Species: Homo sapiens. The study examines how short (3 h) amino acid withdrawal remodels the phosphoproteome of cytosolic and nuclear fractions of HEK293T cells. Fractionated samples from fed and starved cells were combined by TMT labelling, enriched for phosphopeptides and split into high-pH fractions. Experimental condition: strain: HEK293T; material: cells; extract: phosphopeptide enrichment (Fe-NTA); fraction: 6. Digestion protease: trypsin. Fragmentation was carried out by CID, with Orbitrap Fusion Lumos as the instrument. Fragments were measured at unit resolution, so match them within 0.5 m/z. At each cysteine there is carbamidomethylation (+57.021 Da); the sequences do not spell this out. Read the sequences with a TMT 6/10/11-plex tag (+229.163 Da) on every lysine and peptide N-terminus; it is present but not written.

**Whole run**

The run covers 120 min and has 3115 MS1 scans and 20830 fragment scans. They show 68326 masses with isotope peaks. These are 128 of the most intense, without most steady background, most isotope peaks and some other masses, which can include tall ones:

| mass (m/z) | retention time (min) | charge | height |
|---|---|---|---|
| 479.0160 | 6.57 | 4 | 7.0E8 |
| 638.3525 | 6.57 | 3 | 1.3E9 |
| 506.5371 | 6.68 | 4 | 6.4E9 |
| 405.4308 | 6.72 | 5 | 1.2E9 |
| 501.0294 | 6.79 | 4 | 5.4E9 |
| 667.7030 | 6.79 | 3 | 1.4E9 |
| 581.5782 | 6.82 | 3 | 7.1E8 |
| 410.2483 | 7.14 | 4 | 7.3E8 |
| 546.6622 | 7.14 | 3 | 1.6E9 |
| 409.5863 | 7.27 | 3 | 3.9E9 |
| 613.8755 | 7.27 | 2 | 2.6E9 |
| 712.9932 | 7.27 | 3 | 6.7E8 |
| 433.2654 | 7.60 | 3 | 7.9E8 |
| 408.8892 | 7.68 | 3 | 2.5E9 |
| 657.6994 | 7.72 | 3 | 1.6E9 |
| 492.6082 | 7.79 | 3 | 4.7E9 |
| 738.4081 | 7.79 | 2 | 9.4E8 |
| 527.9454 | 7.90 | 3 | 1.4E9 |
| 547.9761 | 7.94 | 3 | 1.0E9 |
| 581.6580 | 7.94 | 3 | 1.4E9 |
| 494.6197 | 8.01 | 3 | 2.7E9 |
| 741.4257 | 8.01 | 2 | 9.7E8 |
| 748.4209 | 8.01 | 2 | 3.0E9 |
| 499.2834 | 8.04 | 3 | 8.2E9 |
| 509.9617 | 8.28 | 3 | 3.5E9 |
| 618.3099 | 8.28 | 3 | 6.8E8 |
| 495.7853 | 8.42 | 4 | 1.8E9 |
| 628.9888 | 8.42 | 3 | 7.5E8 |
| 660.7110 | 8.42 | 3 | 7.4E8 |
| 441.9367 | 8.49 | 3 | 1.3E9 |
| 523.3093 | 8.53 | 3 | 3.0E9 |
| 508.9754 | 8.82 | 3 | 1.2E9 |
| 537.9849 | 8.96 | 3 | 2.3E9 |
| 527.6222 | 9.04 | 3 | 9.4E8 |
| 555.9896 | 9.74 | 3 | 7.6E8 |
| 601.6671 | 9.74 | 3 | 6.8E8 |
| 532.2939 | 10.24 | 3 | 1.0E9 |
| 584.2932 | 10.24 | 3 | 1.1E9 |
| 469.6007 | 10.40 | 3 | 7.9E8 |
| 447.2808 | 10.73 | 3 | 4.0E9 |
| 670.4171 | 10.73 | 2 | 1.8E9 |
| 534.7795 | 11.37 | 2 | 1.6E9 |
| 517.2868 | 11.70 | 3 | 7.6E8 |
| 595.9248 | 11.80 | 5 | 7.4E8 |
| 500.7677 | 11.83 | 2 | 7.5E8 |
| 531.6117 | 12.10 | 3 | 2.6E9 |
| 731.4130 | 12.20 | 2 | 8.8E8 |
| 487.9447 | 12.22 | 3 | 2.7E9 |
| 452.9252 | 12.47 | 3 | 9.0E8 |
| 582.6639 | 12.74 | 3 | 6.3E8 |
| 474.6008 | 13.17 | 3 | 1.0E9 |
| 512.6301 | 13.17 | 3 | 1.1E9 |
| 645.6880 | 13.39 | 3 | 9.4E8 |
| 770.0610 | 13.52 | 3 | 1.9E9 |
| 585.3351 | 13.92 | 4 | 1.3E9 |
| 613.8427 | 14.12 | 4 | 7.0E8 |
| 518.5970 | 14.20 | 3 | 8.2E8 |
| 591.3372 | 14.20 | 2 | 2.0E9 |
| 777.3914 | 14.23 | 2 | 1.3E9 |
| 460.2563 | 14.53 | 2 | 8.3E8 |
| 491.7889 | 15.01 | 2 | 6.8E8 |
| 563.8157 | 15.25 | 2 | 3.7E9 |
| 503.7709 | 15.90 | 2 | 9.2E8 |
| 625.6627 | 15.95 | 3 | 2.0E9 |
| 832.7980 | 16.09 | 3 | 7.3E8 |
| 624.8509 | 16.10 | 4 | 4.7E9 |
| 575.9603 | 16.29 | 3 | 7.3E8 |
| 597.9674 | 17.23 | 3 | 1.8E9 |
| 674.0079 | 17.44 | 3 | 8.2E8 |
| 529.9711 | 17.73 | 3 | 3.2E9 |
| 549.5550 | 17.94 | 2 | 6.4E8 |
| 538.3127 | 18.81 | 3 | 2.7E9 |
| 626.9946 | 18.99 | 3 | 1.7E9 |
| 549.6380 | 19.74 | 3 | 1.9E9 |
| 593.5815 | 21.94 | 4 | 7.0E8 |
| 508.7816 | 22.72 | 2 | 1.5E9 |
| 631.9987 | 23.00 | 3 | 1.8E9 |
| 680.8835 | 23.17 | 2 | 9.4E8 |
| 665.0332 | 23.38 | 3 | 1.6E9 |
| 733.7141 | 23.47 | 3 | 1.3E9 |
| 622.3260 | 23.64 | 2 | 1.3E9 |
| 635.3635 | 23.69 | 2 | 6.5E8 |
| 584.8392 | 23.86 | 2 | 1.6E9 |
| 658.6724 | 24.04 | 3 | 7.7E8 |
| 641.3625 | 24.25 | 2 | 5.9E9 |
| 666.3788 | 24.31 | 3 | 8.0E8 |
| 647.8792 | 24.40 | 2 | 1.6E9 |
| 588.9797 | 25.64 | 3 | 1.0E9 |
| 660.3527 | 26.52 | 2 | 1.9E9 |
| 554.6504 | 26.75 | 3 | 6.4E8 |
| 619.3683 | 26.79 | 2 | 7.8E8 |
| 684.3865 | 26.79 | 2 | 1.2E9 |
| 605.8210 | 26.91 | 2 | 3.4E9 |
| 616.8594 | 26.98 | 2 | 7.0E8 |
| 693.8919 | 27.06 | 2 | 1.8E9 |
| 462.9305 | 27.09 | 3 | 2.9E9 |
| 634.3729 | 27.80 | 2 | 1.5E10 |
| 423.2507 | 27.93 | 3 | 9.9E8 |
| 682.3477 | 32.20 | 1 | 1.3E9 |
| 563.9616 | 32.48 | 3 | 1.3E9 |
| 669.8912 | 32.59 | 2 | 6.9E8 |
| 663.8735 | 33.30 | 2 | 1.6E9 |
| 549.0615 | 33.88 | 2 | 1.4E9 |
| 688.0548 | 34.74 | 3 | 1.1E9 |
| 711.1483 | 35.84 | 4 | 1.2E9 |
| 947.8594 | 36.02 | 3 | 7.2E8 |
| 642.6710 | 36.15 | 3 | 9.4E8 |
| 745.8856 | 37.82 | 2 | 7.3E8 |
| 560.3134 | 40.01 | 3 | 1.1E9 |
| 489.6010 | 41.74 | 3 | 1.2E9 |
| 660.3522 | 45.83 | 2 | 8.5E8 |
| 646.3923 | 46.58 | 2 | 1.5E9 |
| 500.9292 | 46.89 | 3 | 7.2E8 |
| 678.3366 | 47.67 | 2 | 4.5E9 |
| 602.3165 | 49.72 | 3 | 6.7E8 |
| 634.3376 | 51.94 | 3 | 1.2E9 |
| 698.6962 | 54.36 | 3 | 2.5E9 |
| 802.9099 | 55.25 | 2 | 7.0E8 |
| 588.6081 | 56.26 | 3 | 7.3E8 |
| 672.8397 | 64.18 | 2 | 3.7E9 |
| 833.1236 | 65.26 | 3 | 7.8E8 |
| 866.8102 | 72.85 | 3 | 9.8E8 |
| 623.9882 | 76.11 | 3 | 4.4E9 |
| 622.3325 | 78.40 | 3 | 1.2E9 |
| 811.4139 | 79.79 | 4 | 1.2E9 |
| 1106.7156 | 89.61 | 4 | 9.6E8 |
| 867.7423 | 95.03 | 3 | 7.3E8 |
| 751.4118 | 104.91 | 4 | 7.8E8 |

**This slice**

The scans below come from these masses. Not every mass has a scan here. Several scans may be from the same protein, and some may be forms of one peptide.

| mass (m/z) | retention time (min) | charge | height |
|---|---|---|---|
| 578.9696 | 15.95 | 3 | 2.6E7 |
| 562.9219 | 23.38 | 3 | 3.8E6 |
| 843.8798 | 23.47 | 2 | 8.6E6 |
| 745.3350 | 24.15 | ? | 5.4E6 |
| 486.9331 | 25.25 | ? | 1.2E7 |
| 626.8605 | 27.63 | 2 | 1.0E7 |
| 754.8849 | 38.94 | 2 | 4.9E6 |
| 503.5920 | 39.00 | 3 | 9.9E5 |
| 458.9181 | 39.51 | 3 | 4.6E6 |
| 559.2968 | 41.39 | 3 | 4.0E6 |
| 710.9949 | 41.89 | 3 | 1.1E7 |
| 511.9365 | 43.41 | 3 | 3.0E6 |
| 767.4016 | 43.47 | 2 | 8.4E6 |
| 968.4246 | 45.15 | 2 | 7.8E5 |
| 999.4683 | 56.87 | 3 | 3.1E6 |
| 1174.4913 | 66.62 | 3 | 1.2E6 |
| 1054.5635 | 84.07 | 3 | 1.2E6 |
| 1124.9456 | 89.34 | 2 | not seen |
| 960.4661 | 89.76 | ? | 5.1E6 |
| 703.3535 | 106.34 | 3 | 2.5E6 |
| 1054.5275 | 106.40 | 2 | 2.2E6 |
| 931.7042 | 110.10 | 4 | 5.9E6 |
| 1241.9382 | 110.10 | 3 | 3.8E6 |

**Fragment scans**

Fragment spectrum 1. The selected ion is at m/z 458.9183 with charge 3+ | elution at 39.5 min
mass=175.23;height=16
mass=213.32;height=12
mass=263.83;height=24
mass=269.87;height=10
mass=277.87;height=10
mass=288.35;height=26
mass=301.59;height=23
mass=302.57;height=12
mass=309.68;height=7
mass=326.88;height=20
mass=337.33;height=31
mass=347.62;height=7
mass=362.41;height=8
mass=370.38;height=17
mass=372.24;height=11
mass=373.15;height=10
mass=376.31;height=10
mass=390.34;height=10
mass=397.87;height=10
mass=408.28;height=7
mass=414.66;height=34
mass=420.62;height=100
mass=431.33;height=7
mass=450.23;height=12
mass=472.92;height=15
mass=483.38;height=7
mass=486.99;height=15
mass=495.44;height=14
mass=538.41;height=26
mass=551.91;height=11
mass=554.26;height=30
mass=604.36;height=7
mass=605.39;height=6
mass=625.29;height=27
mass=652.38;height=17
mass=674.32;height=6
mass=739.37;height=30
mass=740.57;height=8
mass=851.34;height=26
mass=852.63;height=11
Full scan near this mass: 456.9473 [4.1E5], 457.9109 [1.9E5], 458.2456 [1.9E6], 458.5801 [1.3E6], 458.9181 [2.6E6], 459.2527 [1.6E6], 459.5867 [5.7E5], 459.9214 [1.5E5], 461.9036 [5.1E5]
Match: AIS[Phospho]AANLHLR (0.99)
Assigned peaks: 414.66 = b2+, 288.35 = y2+, 538.41 = y4+, 326.88 = y5++ or b4++, 652.38 = b4+ or y5+, 370.38 = b6-H3PO4++, 175.23 = y1+, 495.44 = b8-H3PO4++, 213.32 = y3++, 551.91 = b9-H3PO4++, 852.63 = b7-H3PO4+, 397.87 = y7++, 269.87 = y4++, 408.28 = y3-NH3+, 483.38 = b3-H3PO4+

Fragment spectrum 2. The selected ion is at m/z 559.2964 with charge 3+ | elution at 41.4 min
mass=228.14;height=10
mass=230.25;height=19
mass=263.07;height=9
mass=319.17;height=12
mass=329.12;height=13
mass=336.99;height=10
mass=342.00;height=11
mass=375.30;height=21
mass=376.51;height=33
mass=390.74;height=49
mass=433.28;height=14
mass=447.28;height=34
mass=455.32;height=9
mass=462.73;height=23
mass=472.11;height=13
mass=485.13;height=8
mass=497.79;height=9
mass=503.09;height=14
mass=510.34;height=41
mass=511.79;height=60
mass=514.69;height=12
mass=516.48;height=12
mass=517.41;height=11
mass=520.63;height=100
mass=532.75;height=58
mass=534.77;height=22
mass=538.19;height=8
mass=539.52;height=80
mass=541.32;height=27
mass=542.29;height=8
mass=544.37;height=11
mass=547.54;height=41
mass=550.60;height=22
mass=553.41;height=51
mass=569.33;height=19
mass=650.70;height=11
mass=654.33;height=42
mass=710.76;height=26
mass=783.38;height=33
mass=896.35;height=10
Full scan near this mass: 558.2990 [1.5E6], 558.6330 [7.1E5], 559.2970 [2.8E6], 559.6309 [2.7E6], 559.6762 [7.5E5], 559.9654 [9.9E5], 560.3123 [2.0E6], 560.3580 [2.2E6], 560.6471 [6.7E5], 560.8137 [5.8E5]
Match: RS[Phospho]LNLEDYK (0.99)
Assigned peaks: 520.63 = b7-H3PO4++, 539.52 = y2+, 511.79 = b6++, 553.41 = b2+, 390.74 = b4++, 654.33 = y3+, 447.28 = b5++, 783.38 = y4+, 376.51 = y1+, 569.33 = b7++, 503.09 = b6-H2O++, 342.00 = b4-H3PO4++, 455.32 = b2-H3PO4+

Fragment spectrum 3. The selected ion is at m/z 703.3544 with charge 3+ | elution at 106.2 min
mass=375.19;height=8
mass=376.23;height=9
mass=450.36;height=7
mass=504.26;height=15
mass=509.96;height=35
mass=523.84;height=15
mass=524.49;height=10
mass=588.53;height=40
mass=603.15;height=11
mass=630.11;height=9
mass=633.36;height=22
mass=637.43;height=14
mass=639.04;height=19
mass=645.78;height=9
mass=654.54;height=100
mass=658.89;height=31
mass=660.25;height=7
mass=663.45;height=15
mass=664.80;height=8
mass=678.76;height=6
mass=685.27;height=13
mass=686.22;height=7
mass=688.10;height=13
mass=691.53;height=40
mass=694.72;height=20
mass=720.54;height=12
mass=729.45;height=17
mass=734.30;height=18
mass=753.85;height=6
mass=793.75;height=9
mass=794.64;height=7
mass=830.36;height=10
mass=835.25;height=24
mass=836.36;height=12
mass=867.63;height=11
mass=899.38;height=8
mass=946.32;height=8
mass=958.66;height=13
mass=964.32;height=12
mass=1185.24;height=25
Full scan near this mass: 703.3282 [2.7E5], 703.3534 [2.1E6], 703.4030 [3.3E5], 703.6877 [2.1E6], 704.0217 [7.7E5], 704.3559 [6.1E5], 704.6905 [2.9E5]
Match: LFIGGLS[Phospho]FETTEESLR (0.99)
Assigned peaks: 588.53 = b9-H3PO4++, 835.25 = y7+, 633.36 = y5+, 639.04 = b10-H3PO4++, 734.30 = y6+, 729.45 = b11-H2O++, 523.84 = b8-H3PO4++, 504.26 = y4+, 637.43 = b9++, 836.36 = y7+ iso1, 964.32 = y8+, 867.63 = b13++, 603.15 = b3+, 830.36 = b6+, 793.75 = b12-H2O++, 375.19 = y3+, 899.38 = b7-H3PO4+, 946.32 = y8-H2O+, 660.25 = b4+, 450.36 = b7-H3PO4++, 678.76 = b10-H2O++

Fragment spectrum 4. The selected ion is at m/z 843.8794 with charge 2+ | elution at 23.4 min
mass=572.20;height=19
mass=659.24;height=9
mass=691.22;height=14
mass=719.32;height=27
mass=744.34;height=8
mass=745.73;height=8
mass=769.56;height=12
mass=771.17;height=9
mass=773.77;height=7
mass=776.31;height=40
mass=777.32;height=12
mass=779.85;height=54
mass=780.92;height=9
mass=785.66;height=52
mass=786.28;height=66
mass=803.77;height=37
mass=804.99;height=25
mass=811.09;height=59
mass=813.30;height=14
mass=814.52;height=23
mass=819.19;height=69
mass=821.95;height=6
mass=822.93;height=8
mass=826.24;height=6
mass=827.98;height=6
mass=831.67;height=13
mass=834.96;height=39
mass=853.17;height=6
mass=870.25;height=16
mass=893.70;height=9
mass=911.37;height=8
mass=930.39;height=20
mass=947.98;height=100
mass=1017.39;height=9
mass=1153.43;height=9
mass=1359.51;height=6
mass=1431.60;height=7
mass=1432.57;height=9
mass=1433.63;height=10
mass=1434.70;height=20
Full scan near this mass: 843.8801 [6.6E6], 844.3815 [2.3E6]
Match: GGGGNFGPGPGS[Phospho]NFR (0.90)
Assigned peaks: 776.31 = b7+, 834.96 = precursor-H2O++, 719.32 = b6+, 930.39 = b9+, 572.20 = b5+, 870.25 = y9-H3PO4+, 813.30 = y8-H3PO4+, 691.22 = a6+, 777.32 = b7+ iso1, 1153.43 = b12-H3PO4+, 659.24 = y6-H3PO4+, 1017.39 = y10-H3PO4+, 911.37 = y8+

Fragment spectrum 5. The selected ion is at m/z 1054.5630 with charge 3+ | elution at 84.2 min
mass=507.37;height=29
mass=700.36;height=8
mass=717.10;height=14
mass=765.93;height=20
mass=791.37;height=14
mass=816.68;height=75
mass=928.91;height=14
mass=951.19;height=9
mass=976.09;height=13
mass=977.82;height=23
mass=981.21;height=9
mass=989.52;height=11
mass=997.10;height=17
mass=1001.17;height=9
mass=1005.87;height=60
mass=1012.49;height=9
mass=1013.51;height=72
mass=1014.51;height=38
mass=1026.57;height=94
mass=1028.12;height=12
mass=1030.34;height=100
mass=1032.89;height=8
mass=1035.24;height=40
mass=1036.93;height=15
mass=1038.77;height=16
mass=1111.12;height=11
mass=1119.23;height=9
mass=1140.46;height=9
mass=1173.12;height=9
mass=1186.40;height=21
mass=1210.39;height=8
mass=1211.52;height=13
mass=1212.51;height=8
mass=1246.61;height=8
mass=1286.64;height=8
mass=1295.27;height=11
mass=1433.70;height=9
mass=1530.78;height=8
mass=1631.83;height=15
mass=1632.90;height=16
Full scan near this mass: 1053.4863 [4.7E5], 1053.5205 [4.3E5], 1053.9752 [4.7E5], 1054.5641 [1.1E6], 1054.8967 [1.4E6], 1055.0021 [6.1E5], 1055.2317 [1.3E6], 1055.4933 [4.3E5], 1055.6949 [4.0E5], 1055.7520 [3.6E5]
Match: EVDKT[Phospho]PPPQPPLISSMDSISQK (0.90)
Assigned peaks: 816.68 = y13++, 1013.51 = b5-H3PO4+, 1014.51 = b5-H3PO4+ iso1, 507.37 = b5-H3PO4++, 977.82 = y16++, 1186.40 = b17++, 765.93 = b9++ or b10-H3PO4++, 1632.90 = y13+ iso1, 1631.83 = y13+, 928.91 = y15++, 717.10 = b9-H3PO4++, 791.37 = y5+, 976.09 = b13++, 1211.52 = y9+, 1295.27 = y19++, 1530.78 = b9+, 1246.61 = y19-H3PO4++, 1212.51 = y9+ iso1

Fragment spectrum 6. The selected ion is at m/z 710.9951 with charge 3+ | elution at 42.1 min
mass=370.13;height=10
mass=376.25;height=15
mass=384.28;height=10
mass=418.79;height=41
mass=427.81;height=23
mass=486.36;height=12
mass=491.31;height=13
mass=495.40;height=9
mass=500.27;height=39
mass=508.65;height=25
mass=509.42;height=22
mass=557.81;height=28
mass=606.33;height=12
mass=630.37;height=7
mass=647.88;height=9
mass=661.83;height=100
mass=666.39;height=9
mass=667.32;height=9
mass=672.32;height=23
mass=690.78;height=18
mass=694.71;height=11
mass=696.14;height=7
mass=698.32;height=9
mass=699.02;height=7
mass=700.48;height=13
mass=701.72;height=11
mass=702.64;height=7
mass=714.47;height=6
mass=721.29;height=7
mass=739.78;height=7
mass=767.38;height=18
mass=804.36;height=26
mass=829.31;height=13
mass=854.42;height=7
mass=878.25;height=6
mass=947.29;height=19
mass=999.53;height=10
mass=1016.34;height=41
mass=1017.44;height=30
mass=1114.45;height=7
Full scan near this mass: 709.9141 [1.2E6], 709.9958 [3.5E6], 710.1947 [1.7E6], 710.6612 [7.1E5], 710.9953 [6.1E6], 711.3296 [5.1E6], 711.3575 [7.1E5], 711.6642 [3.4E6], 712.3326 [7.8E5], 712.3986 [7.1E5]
Match: LTWHSYPS[Phospho]EDDDK (0.85); else LTWHS[Phospho]YPSEDDDK (0.15)
Localization is not certain.
Assigned peaks for the leading candidate: 500.27 = b6-H2O++ or y6-H2O++, 557.81 = b7++ or y7++, 427.81 = b5++, 767.38 = b4+, 376.25 = y1+, 491.31 = y2+, 829.31 = b12-H3PO4++, 606.33 = y3+, 999.53 = b6-H2O+, 384.28 = b4++, 721.29 = y4+, 1114.45 = y7+, 630.37 = b3+, 854.42 = b5+, 878.25 = b12++, 714.47 = b10-H3PO4++

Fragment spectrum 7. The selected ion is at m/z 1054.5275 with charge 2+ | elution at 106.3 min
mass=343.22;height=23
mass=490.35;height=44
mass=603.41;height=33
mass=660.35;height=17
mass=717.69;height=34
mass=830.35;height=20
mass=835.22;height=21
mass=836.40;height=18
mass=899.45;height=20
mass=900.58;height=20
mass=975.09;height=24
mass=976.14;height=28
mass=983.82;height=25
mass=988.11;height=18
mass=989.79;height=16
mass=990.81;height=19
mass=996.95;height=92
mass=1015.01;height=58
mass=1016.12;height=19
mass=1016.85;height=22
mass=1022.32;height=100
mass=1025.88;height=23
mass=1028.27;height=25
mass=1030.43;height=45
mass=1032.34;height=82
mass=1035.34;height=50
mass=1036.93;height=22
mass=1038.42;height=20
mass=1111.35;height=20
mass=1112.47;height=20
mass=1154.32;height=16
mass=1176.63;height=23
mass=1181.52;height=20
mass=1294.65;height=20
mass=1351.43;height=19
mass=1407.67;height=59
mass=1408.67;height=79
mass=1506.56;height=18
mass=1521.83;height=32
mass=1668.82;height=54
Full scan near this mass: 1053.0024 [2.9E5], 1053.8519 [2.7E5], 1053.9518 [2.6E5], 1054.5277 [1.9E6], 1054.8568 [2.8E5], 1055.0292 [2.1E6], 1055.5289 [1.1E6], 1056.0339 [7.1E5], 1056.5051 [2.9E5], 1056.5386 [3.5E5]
Match: LFIGGLS[Phospho]FETTEESLR (0.70); else LFIGGLSFETTEES[Phospho]LR (0.20); else LFIGGLSFETT[Phospho]EESLR (0.10)
Localization is not certain.
Assigned peaks for the leading candidate: 1407.67 = y13-H3PO4+, 490.35 = b2+, 603.41 = b3+, 343.22 = b1+, 899.45 = b7-H3PO4+, 660.35 = b4+

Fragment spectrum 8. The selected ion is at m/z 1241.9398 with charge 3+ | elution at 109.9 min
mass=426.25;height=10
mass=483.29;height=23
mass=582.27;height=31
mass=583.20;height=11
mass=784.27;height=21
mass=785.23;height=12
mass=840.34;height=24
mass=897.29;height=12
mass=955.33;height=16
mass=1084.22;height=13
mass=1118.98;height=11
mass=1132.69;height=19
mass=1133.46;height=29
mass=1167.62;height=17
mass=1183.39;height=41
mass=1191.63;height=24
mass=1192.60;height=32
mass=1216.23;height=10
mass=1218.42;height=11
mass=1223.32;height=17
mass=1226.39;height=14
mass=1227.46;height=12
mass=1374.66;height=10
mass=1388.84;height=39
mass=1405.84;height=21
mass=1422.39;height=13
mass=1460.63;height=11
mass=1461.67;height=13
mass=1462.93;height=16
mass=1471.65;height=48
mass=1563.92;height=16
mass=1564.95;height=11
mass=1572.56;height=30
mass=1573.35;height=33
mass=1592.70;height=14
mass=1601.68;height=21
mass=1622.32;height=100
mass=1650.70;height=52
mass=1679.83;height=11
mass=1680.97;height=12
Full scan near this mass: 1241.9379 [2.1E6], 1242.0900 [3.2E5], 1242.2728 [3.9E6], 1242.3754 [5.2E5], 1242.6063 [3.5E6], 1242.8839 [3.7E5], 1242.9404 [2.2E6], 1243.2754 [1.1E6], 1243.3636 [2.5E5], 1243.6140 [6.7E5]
Match: ILHTLLASGEDALDFT[Phospho]QESEPSYISDVGPPGR (0.65); else ILHTLLASGEDALDFTQES[Phospho]EPSYISDVGPPGR (0.10); else ILHTLLAS[Phospho]GEDALDFTQESEPSYISDVGPPGR (0.10); else another sequence or form (0.15)
Localization is not certain.
Assigned peaks for the leading candidate: 582.27 = y6+, 1572.56 = b27-H3PO4++ or y15-NH3+, 1191.63 = b20-H3PO4++, 840.34 = b14++, 483.29 = y5+, 784.27 = y8+, 1132.69 = b18++, 955.33 = b16-H3PO4++, 1563.92 = b13+, 1461.67 = b24-H2O++, 897.29 = y9+, 785.23 = y8+ iso1, 583.20 = y6+ iso1, 1564.95 = b13+ iso1, 1460.63 = y14+, 426.25 = y4+

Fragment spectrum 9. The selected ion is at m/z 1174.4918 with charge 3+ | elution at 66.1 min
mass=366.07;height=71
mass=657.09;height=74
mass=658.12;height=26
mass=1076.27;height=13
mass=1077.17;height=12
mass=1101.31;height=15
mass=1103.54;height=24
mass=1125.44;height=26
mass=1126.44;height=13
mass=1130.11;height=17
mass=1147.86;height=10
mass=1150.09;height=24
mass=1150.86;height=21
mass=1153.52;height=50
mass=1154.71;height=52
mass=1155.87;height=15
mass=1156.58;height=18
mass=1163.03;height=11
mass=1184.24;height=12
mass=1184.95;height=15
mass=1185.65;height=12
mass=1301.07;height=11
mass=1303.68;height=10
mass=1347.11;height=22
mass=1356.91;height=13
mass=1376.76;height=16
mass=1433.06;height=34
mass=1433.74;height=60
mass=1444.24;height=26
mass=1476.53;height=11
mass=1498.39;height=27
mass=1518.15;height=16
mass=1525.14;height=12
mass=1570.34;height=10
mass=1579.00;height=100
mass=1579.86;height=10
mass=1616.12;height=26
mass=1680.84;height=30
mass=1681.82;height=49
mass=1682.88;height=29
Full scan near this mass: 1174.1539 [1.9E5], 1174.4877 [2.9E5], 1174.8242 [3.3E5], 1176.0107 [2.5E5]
Match: SGNFGGSRN[Deamidated]M[Oxidation]GGPY[Phospho]GGGNYGPGGSGGSGGYGGRSR (0.10); else SGNFGGSRNM[Oxidation]GGPYGGGNYGPGGSGGS[Phospho]GGYGGRSR as its M+1 isotope (0.10); else SGNFGGSRNM[Oxidation]GGPYGGGNYGPGGSGGSGGYGGRS[Phospho]R as its M+1 isotope (0.10); else SGNFGGSRNM[Oxidation]GGPYGGGNYGPGGS[Phospho]GGSGGYGGRSR as its M+1 isotope (0.10); else another sequence or form (0.60)
Assigned peaks for the leading candidate: 1154.71 = y13+, 1444.24 = y31++, 1125.44 = y25-H2O++, 1376.76 = b28-H2O++, 1184.95 = b22++, 1155.87 = y13+ iso1, 1356.91 = b27++

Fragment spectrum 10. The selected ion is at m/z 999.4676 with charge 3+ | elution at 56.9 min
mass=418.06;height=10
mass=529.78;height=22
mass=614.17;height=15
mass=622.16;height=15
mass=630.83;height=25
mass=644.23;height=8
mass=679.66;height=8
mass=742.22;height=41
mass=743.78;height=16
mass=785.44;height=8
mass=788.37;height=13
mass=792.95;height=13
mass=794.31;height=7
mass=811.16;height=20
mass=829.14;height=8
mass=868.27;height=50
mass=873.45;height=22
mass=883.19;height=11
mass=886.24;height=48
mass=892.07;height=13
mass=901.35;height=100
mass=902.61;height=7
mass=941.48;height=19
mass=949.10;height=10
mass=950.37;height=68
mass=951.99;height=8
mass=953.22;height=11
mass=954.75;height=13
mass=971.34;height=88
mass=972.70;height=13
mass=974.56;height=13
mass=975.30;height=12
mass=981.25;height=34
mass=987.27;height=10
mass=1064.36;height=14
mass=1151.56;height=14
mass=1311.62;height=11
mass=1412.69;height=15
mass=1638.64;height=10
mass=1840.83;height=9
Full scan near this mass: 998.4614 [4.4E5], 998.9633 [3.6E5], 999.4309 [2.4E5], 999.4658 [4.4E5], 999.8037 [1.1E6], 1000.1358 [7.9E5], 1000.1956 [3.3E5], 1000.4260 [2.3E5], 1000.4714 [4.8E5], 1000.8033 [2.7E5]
Match: S[Phospho]LSKSDSDLLTCSPTEDATMGSR (0.40); else SLSKS[Phospho]DSDLLTCSPTEDATMGSR (0.25); else SLS[Phospho]KSDSDLLTCSPTEDATMGSR (0.20); else another sequence or form (0.15)
Localization is not certain.
Assigned peaks for the leading candidate: 950.37 = y9-NH3+, 630.83 = b8-H3PO4++, 529.78 = b6-H3PO4++, 811.16 = y15-H2O++, 1412.69 = y13+, 622.16 = y6+, 1064.36 = y10+, 1151.56 = y11+, 954.75 = b4+, 792.95 = b10++, 1311.62 = y12+, 1638.64 = y15+, 1840.83 = y17+, 794.31 = b11-H3PO4++

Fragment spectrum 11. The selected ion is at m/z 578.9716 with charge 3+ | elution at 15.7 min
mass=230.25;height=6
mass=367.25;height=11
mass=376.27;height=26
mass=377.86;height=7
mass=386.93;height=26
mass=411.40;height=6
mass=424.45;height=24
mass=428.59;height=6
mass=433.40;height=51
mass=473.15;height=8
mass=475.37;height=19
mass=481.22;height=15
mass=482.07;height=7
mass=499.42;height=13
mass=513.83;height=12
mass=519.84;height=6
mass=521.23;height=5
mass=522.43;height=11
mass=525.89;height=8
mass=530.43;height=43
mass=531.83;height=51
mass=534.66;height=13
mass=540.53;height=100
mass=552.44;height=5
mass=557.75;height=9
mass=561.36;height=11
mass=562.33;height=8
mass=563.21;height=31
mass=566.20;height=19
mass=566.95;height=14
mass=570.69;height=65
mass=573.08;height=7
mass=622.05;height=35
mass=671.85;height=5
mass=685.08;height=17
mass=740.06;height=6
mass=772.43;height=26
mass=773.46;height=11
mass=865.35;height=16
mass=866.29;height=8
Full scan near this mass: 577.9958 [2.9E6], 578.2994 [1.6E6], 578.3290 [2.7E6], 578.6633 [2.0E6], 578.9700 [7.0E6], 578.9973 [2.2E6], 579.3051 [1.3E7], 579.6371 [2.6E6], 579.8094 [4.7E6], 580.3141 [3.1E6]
Match: HPGCTT[Phospho]PVTVK (0.75); else HPGCT[Phospho]TPVTVK (0.20)
Localization is not certain.
Assigned peaks for the leading candidate: 433.40 = b6-H3PO4++, 530.43 = b7++, 622.05 = b9-H2O++, 386.93 = y5++, 772.43 = y5+, 376.27 = y1+, 475.37 = y2+, 685.08 = y10++, 865.35 = b6-H3PO4+, 367.25 = b1+, 773.46 = y5+ iso1, 866.29 = b6-H3PO4+ iso1, 473.15 = b6-H2O++, 377.86 = y5-H2O++, 573.08 = precursor-H2O+++, 428.59 = y6-H3PO4++, 521.23 = b3+

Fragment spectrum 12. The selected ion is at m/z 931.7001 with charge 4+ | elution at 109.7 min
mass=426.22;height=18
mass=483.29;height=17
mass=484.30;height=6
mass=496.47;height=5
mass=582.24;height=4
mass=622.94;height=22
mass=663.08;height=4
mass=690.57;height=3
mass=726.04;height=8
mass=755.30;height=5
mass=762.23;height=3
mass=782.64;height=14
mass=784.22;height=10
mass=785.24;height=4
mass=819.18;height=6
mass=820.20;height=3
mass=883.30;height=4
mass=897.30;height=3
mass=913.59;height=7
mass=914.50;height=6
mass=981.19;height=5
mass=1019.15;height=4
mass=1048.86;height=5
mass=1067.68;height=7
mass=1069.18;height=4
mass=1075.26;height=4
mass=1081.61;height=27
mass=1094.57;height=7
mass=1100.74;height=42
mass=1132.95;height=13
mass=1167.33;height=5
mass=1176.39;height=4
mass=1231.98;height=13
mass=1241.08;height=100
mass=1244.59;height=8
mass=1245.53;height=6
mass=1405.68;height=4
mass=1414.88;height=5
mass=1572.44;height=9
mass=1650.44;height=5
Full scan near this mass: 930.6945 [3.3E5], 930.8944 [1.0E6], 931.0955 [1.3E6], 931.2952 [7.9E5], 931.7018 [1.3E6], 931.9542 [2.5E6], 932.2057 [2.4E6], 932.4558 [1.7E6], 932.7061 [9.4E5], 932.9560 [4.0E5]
Match: ILHTLLASGEDALDFT[Phospho]QESEPSYISDVGPPGR (0.60); else ILHTLLASGEDALDFTQES[Phospho]EPSYISDVGPPGR (0.25); else another sequence or form (0.15)
Localization is not certain.
Assigned peaks for the leading candidate: 1241.08 = b20++, 622.94 = y12++, 426.22 = y4+, 483.29 = y5+, 782.64 = b13++, 1132.95 = b18++, 1231.98 = b20-H2O++ or b20-NH3++, 784.22 = y8+, 1572.44 = b27-H3PO4++, 1244.59 = y12+, 726.04 = b12++, 913.59 = b15++, 1245.53 = y12+ iso1, 484.30 = y5+ iso1, 496.47 = b7++, 785.24 = y8+ iso1, 1019.15 = b17-H3PO4++, 582.24 = y6+, 1176.39 = b19++, 897.30 = y9+, 690.57 = b11++

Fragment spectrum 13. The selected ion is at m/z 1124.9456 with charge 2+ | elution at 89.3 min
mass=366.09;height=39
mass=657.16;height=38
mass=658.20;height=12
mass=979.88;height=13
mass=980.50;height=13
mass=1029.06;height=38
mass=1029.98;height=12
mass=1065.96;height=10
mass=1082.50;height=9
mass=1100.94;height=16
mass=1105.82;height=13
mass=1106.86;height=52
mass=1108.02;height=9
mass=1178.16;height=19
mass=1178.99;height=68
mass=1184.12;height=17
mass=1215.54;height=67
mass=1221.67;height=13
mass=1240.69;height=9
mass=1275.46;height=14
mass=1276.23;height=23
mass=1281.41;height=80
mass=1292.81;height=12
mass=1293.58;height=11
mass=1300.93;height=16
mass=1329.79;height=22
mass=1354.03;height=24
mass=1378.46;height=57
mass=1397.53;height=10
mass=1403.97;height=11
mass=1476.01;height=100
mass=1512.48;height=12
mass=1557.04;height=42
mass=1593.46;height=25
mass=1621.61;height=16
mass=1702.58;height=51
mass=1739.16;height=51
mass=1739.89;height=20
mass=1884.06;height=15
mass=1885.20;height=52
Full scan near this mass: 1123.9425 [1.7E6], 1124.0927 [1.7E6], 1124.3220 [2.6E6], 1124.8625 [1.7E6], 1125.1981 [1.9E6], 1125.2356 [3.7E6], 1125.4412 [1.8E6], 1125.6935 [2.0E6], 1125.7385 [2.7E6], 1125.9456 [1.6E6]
Match: unknown

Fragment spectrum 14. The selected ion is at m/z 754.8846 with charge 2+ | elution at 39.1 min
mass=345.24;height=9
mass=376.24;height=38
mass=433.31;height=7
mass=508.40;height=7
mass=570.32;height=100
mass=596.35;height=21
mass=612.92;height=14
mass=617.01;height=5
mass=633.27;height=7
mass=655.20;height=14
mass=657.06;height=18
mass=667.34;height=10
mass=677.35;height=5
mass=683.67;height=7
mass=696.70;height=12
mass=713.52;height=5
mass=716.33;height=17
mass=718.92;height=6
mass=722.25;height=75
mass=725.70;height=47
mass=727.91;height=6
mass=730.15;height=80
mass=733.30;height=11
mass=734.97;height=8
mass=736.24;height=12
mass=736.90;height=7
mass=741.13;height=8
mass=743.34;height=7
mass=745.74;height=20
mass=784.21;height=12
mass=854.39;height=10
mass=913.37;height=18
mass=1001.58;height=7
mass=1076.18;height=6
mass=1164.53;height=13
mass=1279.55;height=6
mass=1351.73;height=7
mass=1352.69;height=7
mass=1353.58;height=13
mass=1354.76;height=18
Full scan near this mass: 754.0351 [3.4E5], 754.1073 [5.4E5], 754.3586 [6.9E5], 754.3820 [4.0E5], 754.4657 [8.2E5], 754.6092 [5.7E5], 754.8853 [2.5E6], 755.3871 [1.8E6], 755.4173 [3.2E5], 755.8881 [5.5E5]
Match: DYFEEYGK (0.99)
Assigned peaks: 376.24 = y1+, 596.35 = y3+, 745.74 = precursor-H2O++, 913.37 = b5+, 655.20 = b3+, 1164.53 = y7+, 784.21 = b4+, 854.39 = y5+, 345.24 = b1+, 433.31 = y2+, 1001.58 = y6+, 508.40 = b2+

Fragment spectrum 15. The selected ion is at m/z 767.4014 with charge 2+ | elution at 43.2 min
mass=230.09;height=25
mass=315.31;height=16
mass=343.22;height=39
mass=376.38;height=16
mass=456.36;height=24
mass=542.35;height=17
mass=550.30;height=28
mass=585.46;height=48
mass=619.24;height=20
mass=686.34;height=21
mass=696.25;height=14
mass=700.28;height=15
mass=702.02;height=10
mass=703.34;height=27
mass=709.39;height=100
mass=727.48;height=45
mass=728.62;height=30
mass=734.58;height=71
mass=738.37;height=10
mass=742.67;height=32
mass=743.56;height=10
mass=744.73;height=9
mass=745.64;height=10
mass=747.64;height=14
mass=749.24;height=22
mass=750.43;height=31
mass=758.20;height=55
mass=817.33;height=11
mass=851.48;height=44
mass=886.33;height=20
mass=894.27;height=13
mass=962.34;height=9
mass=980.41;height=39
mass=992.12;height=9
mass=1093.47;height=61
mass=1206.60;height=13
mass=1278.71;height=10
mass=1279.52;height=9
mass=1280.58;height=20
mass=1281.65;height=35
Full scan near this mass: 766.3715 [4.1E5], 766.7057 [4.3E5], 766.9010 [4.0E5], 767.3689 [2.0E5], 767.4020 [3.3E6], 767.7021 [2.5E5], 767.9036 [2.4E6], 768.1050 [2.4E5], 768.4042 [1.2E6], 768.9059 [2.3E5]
Match: IIETMS[Phospho]SSK (0.85); else IIETMSSS[Phospho]K (0.05); else IIETMSS[Phospho]SK (0.05)
Localization is not certain.
Assigned peaks for the leading candidate: 1093.47 = y8-H3PO4+, 758.20 = precursor-H2O++, 585.46 = b3+, 851.48 = y6-H3PO4+, 980.41 = y7-H3PO4+, 343.22 = b1+, 750.43 = y5-H3PO4+, 550.30 = y3+, 456.36 = b2+, 686.34 = b4+, 886.33 = b6-H3PO4+, 619.24 = y4-H3PO4+, 315.31 = a1+, 376.38 = y1+, 700.28 = y4-NH3+, 817.33 = b5+

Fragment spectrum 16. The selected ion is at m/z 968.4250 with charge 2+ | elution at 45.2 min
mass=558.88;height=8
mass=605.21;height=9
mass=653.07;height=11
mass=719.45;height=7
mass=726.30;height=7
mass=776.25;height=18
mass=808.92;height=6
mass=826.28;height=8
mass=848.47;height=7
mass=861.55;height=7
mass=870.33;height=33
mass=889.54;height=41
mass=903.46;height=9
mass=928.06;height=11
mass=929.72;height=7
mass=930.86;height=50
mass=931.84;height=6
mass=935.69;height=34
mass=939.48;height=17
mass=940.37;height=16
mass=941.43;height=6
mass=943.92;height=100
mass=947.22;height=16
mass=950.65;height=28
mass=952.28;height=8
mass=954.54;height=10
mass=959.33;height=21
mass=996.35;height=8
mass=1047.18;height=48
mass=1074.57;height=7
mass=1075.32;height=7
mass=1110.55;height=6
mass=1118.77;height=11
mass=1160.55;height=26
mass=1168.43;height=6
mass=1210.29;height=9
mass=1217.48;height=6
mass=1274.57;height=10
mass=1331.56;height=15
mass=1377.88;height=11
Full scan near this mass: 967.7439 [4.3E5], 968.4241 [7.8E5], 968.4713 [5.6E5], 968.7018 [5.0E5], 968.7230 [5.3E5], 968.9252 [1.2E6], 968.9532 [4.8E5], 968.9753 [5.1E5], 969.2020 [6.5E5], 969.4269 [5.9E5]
Match: GFGDGYNGYGGGPGGGNFG (0.90)
Assigned peaks: 1160.55 = b9+, 959.33 = precursor-H2O++, 776.25 = y10+, 939.48 = y11+, 940.37 = b7+, 1331.56 = b12+, 1274.57 = b11+, 605.21 = y7+, 826.28 = b6+, 996.35 = y12+, 719.45 = y9+, 1217.48 = b10+, 941.43 = b7+ iso1, 1110.55 = y13+

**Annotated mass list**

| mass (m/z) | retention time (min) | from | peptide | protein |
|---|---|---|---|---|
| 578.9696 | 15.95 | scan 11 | HPGCTT[Phospho]PVTVK (site uncertain) | KIF20B |
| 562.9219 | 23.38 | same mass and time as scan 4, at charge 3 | GGGGNFGPGPGS[Phospho]NFR | HNRNPA2B1 |
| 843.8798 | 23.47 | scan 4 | GGGGNFGPGPGS[Phospho]NFR | HNRNPA2B1 |
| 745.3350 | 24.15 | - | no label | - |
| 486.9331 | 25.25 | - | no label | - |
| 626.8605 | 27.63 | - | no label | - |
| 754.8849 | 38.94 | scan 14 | DYFEEYGK | HNRNPA2B1 |
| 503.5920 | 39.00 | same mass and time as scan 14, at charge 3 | DYFEEYGK | HNRNPA2B1 |
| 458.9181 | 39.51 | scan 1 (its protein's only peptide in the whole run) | AIS[Phospho]AANLHLR | PRPF8 (rests on one peptide) |
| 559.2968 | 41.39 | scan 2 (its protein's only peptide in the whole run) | RS[Phospho]LNLEDYK | RTF1 (rests on one peptide) |
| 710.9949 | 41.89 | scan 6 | LTWHSYPS[Phospho]EDDDK (site uncertain) | CBX1 |
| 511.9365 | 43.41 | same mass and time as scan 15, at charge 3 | IIETMS[Phospho]SSK (site uncertain) | KIF20B |
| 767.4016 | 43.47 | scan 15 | IIETMS[Phospho]SSK (site uncertain) | KIF20B |
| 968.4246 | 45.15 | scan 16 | GFGDGYNGYGGGPGGGNFG | HNRNPA2B1 |
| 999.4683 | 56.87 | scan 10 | S[Phospho]LSKSDSDLLTCSPTEDATMGSR (site uncertain) | ANKS1A |
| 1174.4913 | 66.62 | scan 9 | SGNFGGSRN[Deamidated]M[Oxidation]GGPY[Phospho]GGGNYGPGGSGGSGGYGGRSR (only a guess) | HNRNPA2B1, if the peptide is right |
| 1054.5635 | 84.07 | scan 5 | EVDKT[Phospho]PPPQPPLISSMDSISQK | ANKS1A |
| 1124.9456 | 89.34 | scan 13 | no label | - |
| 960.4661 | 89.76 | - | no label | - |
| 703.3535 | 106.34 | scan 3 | LFIGGLS[Phospho]FETTEESLR | HNRNPA2B1 |
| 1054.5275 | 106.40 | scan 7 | LFIGGLS[Phospho]FETTEESLR (site uncertain) | HNRNPA2B1 |
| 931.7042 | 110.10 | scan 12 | ILHTLLASGEDALDFT[Phospho]QESEPSYISDVGPPGR (site uncertain) | NUP93 |
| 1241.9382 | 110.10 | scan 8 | ILHTLLASGEDALDFT[Phospho]QESEPSYISDVGPPGR (uncertain) | NUP93, if the peptide is right |

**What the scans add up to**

- Scans 3, 4, 7, 14 and 16: 4 peptides of Heterogeneous nuclear ribonucleoproteins A2/B1 (HNRNPA2B1, P22626). These scans cover residues 23-38, 130-137, 214-228 and 239-257 of its 353 residues. Scan 9 may belong here too.
- Scans 5 and 10: 2 peptides of Ankyrin repeat and SAM domain-containing protein 1A (ANKS1A, Q92625). These scans cover residues 314-335 and 622-644 of its 1134 residues.
- Scans 11 and 15: 2 peptides of Kinesin-like protein KIF20B (KIF20B, Q96Q89). These scans cover residues 1639-1649 and 1751-1759 of its 1820 residues.